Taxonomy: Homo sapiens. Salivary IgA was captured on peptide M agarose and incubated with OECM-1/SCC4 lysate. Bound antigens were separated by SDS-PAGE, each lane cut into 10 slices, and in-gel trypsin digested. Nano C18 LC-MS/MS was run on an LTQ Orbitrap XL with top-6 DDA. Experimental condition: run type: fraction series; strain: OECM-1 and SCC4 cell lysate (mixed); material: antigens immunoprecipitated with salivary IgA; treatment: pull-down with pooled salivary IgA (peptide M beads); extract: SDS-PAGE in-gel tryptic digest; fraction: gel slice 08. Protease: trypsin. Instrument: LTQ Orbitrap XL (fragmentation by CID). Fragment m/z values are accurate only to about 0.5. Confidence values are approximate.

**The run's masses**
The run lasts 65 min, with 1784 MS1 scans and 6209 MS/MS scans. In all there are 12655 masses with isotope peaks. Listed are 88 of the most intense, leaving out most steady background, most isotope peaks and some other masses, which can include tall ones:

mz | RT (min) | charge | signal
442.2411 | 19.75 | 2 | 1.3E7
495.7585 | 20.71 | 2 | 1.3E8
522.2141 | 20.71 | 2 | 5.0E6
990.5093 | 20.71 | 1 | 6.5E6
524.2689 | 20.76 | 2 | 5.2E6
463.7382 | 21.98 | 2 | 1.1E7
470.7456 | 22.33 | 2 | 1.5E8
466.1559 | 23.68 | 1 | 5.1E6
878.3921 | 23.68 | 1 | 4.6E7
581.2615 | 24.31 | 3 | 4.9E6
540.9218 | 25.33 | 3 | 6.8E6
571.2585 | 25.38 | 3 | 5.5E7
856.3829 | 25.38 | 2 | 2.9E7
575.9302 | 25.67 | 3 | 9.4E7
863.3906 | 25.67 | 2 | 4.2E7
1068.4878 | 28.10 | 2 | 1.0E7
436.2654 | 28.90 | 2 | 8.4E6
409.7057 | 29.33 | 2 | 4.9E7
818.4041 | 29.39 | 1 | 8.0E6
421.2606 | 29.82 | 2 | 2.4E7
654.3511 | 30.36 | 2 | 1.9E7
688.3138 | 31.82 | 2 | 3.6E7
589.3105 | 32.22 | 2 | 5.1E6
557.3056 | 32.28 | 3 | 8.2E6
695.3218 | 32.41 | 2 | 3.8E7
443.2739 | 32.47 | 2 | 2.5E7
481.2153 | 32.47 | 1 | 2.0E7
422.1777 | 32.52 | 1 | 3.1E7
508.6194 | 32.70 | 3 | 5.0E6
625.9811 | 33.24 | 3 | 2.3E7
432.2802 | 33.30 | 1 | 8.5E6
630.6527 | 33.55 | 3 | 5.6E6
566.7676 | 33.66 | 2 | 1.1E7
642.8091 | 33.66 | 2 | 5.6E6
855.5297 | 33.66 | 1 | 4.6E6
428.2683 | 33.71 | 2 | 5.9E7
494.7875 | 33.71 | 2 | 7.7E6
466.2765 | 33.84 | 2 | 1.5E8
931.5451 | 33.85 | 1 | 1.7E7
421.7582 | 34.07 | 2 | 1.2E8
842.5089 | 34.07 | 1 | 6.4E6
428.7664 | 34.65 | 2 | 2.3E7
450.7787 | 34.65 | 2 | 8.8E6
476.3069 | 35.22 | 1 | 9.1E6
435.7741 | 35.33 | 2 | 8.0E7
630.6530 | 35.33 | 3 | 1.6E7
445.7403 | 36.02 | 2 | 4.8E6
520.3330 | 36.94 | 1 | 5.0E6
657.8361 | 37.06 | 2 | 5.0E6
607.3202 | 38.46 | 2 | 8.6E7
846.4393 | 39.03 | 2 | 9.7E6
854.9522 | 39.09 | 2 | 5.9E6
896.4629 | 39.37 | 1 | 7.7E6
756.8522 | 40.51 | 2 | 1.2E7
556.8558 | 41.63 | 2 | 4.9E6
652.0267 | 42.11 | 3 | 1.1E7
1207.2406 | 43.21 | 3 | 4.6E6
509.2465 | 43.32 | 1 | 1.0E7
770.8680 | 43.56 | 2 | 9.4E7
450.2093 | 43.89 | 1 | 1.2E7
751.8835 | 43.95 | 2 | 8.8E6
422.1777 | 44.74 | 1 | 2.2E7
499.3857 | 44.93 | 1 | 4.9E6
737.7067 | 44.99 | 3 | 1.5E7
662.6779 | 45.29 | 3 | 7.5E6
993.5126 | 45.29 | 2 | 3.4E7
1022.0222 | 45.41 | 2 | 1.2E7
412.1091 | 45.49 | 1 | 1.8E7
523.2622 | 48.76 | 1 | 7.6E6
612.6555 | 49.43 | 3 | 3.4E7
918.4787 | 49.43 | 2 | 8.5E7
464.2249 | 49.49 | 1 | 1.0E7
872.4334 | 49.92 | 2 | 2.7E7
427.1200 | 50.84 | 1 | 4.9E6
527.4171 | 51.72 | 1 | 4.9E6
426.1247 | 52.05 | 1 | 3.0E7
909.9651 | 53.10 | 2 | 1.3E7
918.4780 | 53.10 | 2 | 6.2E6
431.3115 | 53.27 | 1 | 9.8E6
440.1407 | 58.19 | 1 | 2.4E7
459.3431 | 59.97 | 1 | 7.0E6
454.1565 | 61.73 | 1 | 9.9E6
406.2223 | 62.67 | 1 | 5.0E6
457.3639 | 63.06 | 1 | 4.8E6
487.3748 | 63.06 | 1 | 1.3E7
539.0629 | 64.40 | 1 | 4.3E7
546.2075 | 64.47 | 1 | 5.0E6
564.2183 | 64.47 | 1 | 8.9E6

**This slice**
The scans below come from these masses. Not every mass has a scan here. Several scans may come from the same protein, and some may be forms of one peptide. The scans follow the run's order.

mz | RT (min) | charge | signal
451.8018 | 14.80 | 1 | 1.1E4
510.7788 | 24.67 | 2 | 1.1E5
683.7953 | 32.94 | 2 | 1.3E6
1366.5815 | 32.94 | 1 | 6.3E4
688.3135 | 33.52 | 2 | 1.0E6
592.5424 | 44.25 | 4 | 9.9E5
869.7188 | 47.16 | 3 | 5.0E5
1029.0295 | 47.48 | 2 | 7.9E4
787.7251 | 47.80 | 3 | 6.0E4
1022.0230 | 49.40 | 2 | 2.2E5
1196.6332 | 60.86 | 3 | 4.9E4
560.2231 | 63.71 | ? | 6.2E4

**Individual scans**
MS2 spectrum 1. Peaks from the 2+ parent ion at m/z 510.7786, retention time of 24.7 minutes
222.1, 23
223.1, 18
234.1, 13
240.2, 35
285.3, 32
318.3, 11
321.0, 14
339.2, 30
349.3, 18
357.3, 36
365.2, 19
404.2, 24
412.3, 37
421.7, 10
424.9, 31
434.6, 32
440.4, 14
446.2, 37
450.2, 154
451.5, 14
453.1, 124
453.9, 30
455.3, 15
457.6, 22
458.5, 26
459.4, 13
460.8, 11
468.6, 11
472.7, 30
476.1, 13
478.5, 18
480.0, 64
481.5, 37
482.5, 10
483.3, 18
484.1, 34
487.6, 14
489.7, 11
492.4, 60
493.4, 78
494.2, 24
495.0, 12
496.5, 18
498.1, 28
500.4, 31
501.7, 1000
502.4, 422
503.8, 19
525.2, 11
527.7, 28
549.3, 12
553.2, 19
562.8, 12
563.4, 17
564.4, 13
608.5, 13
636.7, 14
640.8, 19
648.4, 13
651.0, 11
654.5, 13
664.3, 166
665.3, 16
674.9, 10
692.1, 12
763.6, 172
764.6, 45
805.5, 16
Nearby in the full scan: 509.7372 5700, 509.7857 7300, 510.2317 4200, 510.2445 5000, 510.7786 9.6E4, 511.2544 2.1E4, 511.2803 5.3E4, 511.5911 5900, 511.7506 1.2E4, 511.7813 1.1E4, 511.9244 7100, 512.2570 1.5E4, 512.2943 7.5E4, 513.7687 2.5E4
Fragment annotation:
mz,ion
450.2,y3 +TC(pam)R
664.3,y5 +TI
763.6,y6 +V
357.3,b3 +EKV
458.5,b4 +T
240.2,b2-H2O
339.2,b3-H2O
501.7,precursor-H2O^2+
665.3,y5 13C
764.6,y6 13C
First choice: EKVTITC(pam)R
Probability: 75%
Alternatives: none close

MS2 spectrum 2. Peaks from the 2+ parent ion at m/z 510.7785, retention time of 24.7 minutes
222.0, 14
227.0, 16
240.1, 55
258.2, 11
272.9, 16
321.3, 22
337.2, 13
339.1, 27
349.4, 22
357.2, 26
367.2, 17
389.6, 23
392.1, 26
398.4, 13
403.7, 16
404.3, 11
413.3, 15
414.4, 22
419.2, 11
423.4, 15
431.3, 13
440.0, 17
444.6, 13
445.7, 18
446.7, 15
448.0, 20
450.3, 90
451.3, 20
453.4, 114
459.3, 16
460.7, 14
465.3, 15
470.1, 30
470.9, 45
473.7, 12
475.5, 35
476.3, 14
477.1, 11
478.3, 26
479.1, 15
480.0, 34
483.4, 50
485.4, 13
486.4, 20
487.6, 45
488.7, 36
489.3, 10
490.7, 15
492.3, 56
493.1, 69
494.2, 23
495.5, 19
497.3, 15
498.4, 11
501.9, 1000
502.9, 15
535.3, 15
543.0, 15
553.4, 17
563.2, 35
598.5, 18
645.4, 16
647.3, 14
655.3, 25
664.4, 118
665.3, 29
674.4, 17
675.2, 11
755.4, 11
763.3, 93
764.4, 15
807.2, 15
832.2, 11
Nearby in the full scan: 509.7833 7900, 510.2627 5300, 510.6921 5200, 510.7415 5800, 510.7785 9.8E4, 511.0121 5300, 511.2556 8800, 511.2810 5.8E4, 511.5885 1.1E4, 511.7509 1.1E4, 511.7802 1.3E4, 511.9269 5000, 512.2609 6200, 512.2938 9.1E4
Fragment annotation:
mz,ion
450.3,y3 +TC(pam)R
563.2,y4 +I
664.4,y5 +T
763.3,y6 +V
357.2,b3 +EKV
240.1,b2-H2O
655.3,b6-NH3
501.9,precursor-H2O^2+
451.3,y3 13C
665.3,y5 13C
764.4,y6 13C
First choice: EKVTITC(pam)R
Probability: 85%
Alternatives: none close

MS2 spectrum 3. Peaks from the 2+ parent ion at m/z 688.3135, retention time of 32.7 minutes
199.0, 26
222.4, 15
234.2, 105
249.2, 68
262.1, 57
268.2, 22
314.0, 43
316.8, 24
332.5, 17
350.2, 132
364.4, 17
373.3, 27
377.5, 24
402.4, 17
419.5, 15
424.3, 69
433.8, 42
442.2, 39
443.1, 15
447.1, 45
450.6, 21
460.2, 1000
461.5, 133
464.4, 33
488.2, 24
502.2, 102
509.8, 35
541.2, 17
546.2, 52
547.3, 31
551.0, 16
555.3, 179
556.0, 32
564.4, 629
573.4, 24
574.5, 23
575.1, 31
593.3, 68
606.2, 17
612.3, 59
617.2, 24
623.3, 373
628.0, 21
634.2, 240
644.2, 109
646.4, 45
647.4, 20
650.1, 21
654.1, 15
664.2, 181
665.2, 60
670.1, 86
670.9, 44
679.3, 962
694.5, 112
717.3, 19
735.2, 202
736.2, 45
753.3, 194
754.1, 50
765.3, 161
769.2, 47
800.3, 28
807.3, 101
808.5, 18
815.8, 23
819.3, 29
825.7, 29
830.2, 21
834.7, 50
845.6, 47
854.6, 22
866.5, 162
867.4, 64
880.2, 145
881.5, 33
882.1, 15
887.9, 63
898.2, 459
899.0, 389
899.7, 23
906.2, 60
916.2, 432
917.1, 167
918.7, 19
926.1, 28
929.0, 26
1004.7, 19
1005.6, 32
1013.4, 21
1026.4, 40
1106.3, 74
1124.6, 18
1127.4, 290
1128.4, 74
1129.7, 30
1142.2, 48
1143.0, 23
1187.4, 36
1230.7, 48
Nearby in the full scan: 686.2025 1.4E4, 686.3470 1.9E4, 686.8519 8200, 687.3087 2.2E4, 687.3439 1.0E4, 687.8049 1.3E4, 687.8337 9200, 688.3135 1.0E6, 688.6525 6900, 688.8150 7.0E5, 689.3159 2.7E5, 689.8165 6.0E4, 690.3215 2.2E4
Fragment annotation:
mz,ion
234.2,y2 +SK
460.2,y4 +PE
623.3,y5 +Y
694.5,y6 +A
765.3,y7 +A
866.5,y8 +T
1026.4,y9 +C(cam)
1127.4,y10 +T
564.4,y10^2+
249.2,b2 +TF
350.2,b3 +T
753.3,b7
916.2,b8 +Y
1013.4,b9 +P
442.2,y4-H2O
555.3,y10-H2O^2+
593.3,b5-H2O
664.2,b6-H2O
735.2,b7-H2O
679.3,precursor-H2O^2+
443.1,y4-H2O 13C
665.2,b6-H2O 13C
736.2,b7-H2O 13C
754.1,b7 13C
867.4,y8 13C
917.1,b8 13C
1128.4,y10 13C
First choice: TFTC(cam)TAAYPESK
Probability: 99%
Alternatives: none close

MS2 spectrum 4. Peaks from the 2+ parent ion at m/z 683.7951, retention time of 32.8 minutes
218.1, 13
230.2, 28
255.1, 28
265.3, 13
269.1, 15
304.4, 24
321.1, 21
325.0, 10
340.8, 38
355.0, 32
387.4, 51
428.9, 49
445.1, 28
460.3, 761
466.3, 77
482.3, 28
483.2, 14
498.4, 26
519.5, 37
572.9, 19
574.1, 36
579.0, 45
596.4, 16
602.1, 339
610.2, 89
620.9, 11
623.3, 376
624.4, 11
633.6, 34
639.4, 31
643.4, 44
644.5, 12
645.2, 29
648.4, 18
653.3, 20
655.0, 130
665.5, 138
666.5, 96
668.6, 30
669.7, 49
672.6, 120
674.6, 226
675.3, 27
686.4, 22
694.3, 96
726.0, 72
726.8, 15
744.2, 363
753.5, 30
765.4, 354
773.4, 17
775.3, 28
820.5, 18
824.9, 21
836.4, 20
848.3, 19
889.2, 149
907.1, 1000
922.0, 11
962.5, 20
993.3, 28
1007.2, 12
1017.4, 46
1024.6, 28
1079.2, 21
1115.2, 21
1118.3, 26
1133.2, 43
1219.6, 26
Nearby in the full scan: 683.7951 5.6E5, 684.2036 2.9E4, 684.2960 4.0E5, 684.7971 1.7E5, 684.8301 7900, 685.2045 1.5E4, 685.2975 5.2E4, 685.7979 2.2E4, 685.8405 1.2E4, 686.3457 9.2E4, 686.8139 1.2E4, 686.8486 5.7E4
Relative to scan 3, this peptide measures about 9.04 Da lighter. Recurring here: that scan's y4, y5, y6 and y7. Shifted by that mass: that scan's b7 to 744.2, b8 to 907.1, y9 to 1017.4, y10 to 1118.3.
Fragment annotation:
mz,ion
460.3,y4
623.3,y5 +Y
694.3,y6 +A
765.4,y7 +A
1017.4,y9 +C(triox)T
1118.3,y10 +T
602.1,b5
744.2,b7 +AA
907.1,b8 +Y
655.0,b6-H2O
889.2,b8-H2O
574.1,a5
645.2,a6
674.6,precursor-H2O^2+
624.4,y5 13C
First choice: TFTC(triox)TAAYPESK
Probability: 90%
Alternatives: none close

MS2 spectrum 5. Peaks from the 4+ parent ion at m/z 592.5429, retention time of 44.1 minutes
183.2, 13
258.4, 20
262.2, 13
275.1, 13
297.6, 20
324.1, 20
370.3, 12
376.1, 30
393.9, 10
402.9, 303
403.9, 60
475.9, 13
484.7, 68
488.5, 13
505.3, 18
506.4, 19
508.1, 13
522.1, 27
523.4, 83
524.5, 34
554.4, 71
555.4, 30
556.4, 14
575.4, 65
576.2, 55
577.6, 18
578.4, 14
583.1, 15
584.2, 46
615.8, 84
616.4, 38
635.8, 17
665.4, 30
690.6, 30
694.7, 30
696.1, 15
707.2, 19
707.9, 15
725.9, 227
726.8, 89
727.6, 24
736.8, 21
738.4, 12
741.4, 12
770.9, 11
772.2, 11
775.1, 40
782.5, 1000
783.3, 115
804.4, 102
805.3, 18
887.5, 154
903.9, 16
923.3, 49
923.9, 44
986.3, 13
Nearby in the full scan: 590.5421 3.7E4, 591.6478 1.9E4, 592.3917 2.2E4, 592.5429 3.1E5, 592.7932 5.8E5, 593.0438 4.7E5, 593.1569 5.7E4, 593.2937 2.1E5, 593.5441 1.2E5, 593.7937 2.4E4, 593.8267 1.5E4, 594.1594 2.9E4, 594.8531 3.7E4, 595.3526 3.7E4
Fragment annotation:
mz,ion
376.1,y3 +TQK
523.4,y4 +F
297.6,y5^2+ +A
804.4,y7 +PL
402.9,y7^2+
725.9,b13^2+
782.5,b14^2+ +L
887.5,b16^2+ +PL
615.8,b17^3+ +A
524.5,y4 13C
805.3,y7 13C
First choice: KGETFSC(cam)M(ox)VGHEALPLAFTQK
Probability: 65%
Alternatives: KGDTFSC(cam)M(ox)VGHE(me)ALPLAFTQK (10%); KGD(me)TFSC(cam)M(ox)VGHEALPLAFTQK (5%)

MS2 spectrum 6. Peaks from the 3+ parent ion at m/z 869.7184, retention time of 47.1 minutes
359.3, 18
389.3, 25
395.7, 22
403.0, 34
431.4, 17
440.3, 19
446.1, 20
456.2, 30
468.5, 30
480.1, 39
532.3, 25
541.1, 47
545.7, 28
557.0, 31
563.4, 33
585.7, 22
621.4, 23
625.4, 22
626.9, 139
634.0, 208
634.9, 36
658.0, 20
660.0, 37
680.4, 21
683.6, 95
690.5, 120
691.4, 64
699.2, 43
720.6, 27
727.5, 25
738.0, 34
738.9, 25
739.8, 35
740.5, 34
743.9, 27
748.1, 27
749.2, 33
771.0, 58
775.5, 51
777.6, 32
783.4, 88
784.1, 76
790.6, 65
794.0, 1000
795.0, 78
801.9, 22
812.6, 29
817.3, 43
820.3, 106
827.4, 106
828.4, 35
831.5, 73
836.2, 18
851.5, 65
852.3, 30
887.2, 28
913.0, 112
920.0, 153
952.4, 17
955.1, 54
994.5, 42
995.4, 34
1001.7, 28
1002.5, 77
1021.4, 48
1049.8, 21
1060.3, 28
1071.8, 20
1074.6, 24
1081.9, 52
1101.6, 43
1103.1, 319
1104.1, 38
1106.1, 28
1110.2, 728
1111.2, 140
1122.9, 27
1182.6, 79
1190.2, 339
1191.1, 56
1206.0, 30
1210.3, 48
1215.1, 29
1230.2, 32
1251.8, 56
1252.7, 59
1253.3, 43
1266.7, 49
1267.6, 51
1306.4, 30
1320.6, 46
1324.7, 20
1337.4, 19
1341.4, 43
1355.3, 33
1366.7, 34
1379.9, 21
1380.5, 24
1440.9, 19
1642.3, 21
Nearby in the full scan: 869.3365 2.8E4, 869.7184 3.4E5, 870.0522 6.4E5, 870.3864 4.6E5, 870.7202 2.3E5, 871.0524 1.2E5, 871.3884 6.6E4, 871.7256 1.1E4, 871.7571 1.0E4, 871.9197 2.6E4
Fragment annotation:
mz,ion
952.4,y8
1266.7,y11 +PGC(cam)
634.0,y11^2+
690.5,y12^2+ +L
783.4,y14^2+ +SV
827.4,y15^2+ +S
920.0,y17^2+ +SV
1001.7,y18^2+ +Y
1110.2,y20^2+ +GC(cam)
1190.2,y21^2+ +C(cam)
794.0,y21^3+
389.3,b3 +DLC(cam)
First choice: DLC(cam)GC(cam)YSVSSVLPGC(cam)AE(me)PWNHGK
Probability: 85%
Alternatives: none close

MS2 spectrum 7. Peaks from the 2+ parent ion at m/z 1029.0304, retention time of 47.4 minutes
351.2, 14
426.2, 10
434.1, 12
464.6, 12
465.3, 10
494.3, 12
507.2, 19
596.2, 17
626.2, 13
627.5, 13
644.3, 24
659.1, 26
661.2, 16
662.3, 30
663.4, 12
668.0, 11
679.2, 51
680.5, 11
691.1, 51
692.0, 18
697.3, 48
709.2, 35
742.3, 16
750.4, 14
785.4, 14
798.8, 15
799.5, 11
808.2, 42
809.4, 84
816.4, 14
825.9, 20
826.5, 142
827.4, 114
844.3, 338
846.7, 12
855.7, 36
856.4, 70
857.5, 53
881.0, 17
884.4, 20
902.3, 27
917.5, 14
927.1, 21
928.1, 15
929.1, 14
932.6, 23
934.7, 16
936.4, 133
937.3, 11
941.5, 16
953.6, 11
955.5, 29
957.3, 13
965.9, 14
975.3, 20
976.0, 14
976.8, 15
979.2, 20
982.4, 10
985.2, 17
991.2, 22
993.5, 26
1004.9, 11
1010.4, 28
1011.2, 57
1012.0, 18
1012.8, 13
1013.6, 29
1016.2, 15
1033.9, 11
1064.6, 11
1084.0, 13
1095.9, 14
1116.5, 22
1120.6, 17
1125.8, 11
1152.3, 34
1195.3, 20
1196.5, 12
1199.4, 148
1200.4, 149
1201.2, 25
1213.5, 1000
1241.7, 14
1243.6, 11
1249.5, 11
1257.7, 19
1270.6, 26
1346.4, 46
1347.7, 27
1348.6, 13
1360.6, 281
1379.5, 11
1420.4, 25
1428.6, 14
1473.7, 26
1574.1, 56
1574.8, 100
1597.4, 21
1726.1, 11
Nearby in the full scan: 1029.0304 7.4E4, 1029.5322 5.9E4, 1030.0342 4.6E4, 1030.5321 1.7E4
Fragment annotation:
mz,ion
1116.5,y10
1213.5,y11 +P
1360.6,y12 +F
1473.7,y13 +L
1574.8,y14 +T
936.4,y17^2+ +PTV
993.5,y18^2+ +N
697.3,b7
844.3,b8 +F
679.2,b7-H2O
826.5,b8-H2O
First choice: ANPTVTLFPPSSE(me)ELQANK
Probability: 40%
Alternatives: ANPTVTLFPPSSEE(me)LQANK (40%)

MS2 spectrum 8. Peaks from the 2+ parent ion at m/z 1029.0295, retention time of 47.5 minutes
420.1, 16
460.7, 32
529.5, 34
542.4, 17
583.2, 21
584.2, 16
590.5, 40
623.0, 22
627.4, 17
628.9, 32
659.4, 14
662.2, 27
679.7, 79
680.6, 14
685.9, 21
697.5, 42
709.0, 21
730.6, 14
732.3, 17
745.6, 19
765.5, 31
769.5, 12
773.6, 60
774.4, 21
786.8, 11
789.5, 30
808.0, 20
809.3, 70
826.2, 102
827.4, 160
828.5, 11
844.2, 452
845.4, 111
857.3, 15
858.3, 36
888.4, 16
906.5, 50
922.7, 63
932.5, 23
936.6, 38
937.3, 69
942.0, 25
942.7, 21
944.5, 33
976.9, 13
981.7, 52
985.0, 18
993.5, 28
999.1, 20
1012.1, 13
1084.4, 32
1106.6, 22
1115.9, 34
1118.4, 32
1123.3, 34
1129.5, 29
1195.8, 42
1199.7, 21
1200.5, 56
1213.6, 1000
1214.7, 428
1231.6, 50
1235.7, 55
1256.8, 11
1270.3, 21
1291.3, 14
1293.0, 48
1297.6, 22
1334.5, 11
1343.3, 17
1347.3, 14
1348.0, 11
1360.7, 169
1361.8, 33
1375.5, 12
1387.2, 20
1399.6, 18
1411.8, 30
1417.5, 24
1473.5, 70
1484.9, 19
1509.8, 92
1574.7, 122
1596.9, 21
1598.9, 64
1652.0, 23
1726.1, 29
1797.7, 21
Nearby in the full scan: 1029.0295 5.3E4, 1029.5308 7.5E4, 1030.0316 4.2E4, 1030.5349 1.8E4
Fragment annotation:
mz,ion
932.5,y8
1213.6,y11 +PPS
1360.7,y12 +F
1574.7,y14 +TL
936.6,y17^2+ +PTV
993.5,y18^2+ +N
697.5,b7
844.2,b8 +F
826.2,b8-H2O
827.4,b8-NH3 or y7-H2O
1214.7,y11 13C
1361.8,y12 13C
First choice: ANPTVTLFPPSSE(me)ELQANK
Probability: 45%
Alternatives: ANPTVTLFPPSSEE(me)LQANK (45%)

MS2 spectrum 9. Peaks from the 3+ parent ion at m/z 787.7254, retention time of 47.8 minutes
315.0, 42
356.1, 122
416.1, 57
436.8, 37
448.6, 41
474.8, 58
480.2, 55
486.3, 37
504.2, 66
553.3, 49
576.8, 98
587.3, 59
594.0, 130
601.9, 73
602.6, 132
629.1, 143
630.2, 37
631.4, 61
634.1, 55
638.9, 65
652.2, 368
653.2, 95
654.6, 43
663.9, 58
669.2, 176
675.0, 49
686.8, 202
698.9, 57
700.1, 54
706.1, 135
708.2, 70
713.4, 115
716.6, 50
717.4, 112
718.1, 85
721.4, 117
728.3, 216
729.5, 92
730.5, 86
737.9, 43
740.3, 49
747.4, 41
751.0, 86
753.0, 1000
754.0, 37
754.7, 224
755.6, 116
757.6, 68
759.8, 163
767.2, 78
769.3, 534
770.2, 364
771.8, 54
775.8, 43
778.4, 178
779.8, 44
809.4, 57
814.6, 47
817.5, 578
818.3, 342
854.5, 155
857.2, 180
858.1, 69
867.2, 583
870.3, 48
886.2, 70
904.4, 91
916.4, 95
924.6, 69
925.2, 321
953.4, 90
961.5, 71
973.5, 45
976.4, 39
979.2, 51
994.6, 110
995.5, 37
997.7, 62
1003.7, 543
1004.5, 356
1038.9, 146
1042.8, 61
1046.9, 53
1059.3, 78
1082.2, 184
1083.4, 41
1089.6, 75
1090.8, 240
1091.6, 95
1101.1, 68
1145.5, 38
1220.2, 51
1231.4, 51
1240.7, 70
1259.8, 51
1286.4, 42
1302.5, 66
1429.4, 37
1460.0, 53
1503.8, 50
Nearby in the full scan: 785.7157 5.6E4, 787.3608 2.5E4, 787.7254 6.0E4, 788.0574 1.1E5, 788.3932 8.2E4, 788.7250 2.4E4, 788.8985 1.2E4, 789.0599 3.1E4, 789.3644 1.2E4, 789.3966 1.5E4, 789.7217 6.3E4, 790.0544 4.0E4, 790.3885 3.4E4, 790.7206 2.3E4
Fragment annotation:
mz,ion
356.1,y2 +C(pam)Y
629.1,y5 +DGT
728.3,y6 +V
857.2,y7 +E
1059.3,y9 +MA
602.6,b12^2+
1302.5,b13 +V
652.2,b13^2+
717.4,b14^2+ +M
753.0,b15^2+ +A
817.5,b16^2+ +E
867.2,b17^2+ +V
924.6,b18^2+ +D
953.4,b19^2+ +G
1003.7,b20^2+ +T
1090.8,b21^2+ +C(pam)
994.6,b20-H2O^2+
630.2,y5 13C
858.1,y7 13C
First choice: LAGKPTHVNVSVVMAEVDGTC(pam)Y
Probability: 90%
Alternatives: none close

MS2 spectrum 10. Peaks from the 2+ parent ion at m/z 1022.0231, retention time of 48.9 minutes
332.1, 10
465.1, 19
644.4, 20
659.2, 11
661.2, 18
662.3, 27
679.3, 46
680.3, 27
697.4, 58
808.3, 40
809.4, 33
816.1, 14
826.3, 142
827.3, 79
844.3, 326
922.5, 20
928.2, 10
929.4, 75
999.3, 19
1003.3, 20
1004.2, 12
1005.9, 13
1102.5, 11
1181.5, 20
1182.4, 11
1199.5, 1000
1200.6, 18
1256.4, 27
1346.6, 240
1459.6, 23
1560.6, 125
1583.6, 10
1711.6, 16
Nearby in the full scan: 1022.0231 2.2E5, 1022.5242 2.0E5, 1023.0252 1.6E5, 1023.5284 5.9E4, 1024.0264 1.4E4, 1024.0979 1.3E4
Fragment annotation:
mz,ion
332.1,y3 +ANK
1199.5,y11
1346.6,y12 +F
1459.6,y13 +L
1560.6,y14 +T
929.4,y17^2+ +PTV
697.4,b7
844.3,b8 +F
1583.6,b15
1181.5,y11-H2O
679.3,b7-H2O
826.3,b8-H2O
1200.6,y11 13C
First choice: ANPTVTLFPPSSEELQANK
Probability: 99%
Alternatives: none close

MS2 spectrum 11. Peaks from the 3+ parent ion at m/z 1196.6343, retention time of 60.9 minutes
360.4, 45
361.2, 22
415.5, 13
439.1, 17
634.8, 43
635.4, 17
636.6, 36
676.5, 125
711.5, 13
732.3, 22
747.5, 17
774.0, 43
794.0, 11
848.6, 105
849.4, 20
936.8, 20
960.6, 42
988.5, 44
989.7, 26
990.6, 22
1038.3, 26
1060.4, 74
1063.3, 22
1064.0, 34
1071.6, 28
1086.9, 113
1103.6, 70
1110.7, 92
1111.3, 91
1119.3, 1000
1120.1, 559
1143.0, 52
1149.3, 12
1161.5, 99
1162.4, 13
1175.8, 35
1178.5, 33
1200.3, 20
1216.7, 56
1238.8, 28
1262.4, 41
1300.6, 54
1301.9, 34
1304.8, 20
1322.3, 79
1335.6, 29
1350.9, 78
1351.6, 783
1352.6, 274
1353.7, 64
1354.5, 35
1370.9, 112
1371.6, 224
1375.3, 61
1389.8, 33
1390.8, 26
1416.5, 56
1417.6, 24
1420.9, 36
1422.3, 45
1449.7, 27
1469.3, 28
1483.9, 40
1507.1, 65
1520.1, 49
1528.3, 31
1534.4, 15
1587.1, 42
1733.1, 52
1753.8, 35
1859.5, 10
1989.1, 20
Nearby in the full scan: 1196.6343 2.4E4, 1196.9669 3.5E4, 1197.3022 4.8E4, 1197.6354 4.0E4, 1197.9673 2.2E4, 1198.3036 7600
Fragment annotation:
mz,ion
848.6,y7
1060.4,y9 +LV
1416.5,y12 +LNE
1119.3,y20^2+
1175.8,y21^2+ +L
1300.6,y23^2+ +HL
988.5,b9
1351.6,b12 +HLL
676.5,b12^2+
1086.9,b20^2+
1200.3,b22^2+ +LN
1370.9,b25^2+ +ELV
1528.3,b28^2+ +TLT
1161.5,y31-H2O^3+
732.3,a7
1352.6,b12 13C
1417.6,y12 13C
First choice: SGNTFRPEVHLLPPPSEELALNELVTLTC(cam)LAR(me)
Probability: 35%
Alternatives: none close

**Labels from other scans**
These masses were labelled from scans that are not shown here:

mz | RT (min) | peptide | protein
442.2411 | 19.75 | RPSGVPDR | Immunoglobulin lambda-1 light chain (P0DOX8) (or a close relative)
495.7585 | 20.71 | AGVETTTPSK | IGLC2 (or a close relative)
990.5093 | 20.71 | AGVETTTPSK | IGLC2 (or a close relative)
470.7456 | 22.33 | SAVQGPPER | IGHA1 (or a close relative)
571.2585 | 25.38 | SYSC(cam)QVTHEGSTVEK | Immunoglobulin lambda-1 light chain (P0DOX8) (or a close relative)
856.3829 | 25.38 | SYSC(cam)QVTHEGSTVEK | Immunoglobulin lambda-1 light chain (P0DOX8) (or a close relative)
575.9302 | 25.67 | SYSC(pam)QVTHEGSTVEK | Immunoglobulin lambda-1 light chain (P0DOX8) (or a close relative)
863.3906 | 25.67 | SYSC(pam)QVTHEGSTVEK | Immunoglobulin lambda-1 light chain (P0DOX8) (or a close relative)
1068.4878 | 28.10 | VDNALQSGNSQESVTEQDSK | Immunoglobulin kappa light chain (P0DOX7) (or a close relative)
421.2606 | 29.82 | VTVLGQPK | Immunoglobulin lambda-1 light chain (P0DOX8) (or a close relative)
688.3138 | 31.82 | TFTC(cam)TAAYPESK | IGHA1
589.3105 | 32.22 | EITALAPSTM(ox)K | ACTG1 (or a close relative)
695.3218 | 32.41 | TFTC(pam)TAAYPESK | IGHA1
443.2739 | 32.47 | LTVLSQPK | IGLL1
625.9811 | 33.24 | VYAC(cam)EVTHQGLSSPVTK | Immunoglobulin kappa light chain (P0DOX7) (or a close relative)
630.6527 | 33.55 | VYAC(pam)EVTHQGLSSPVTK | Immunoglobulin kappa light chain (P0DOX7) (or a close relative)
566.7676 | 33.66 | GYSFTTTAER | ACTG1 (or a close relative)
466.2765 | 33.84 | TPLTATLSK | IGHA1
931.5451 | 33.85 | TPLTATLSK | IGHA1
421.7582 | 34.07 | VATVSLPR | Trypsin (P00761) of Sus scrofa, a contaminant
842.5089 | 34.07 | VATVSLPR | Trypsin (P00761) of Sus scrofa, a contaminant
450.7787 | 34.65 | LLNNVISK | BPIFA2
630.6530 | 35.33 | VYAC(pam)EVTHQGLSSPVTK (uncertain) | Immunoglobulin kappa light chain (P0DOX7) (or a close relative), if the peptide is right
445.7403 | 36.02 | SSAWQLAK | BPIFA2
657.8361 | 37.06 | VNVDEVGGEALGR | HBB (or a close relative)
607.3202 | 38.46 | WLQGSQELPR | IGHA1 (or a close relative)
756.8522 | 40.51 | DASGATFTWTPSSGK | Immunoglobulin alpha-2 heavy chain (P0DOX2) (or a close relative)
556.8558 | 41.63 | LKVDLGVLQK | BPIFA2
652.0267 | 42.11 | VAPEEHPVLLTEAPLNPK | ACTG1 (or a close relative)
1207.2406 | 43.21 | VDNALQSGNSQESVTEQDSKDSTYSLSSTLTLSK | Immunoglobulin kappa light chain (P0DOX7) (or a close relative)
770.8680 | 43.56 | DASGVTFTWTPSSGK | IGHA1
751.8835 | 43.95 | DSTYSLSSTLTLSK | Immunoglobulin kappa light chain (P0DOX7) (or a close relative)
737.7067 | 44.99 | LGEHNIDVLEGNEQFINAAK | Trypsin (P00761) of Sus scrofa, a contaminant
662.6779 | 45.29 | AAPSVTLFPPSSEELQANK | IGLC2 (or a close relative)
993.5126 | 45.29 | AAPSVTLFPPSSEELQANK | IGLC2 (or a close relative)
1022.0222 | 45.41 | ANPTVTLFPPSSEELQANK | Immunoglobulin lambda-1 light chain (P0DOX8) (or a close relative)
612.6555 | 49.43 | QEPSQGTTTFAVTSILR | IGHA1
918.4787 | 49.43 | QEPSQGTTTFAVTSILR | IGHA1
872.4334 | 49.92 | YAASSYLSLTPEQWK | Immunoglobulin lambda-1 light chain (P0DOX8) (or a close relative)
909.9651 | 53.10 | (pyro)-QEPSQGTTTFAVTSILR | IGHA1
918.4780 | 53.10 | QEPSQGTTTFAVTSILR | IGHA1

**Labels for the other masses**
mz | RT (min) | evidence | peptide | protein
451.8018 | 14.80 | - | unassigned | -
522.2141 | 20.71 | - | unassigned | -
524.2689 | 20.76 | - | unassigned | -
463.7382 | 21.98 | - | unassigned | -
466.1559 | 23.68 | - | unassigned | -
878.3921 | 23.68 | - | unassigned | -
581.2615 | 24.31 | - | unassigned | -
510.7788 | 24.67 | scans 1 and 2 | EKVTITC(pam)R | IGKV6D-21 (or a close relative)
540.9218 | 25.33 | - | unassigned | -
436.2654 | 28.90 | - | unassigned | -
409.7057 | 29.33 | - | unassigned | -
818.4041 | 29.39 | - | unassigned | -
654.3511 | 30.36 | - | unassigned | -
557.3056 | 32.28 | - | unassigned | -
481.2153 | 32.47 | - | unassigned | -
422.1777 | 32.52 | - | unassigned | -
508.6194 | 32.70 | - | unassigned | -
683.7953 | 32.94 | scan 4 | TFTC(triox)TAAYPESK | IGHA1
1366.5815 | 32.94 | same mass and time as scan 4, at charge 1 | TFTC(triox)TAAYPESK | IGHA1
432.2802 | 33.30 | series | likely an ethoxylated polymer, in a series with steps of C2H4O | -
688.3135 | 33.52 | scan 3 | TFTC(cam)TAAYPESK | IGHA1
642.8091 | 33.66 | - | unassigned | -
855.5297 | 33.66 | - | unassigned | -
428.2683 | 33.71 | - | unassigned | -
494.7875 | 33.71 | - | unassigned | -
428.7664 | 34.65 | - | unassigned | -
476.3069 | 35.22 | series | likely an ethoxylated polymer, in a series with steps of C2H4O | -
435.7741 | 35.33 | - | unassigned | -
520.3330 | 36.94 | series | likely an ethoxylated polymer, in a series with steps of C2H4O | -
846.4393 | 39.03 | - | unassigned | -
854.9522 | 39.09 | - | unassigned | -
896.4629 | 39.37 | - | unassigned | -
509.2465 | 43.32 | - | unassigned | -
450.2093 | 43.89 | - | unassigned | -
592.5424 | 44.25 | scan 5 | KGETFSC(cam)M(ox)VGHEALPLAFTQK (uncertain) | Immunoglobulin alpha-2 heavy chain (P0DOX2) (or a close relative), if the peptide is right
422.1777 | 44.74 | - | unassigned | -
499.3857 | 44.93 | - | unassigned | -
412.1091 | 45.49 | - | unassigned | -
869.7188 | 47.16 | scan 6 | DLC(cam)GC(cam)YSVSSVLPGC(cam)AE(me)PWNHGK | IGHA1
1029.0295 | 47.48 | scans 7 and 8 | ANPTVTLFPPSSE(me)ELQANK (site uncertain) | Immunoglobulin lambda-1 light chain (P0DOX8) (or a close relative)
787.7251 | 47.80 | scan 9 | LAGKPTHVNVSVVMAEVDGTC(pam)Y | IGHA1
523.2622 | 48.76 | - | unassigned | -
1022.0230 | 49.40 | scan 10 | ANPTVTLFPPSSEELQANK | Immunoglobulin lambda-1 light chain (P0DOX8) (or a close relative)
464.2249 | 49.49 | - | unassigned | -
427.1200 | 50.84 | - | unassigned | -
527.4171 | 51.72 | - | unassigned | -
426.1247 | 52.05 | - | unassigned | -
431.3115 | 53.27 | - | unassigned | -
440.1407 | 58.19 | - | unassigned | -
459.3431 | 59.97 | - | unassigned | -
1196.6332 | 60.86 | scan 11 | SGNTFRPEVHLLPPPSEELALNELVTLTC(cam)LAR(me) (only a guess) | IGHA1 (or a close relative), if the peptide is right
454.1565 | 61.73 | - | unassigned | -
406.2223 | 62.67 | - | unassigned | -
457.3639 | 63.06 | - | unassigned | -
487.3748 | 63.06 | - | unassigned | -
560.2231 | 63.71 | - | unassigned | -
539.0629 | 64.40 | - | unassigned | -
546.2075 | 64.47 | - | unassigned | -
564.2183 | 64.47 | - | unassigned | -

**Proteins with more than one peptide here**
- Scans 3, 4 and 6: 2 peptides of Immunoglobulin heavy constant alpha 1 (IGHA1, P01876). These scans cover residues 178-212 of its 398 residues. Scan 11 may belong here too.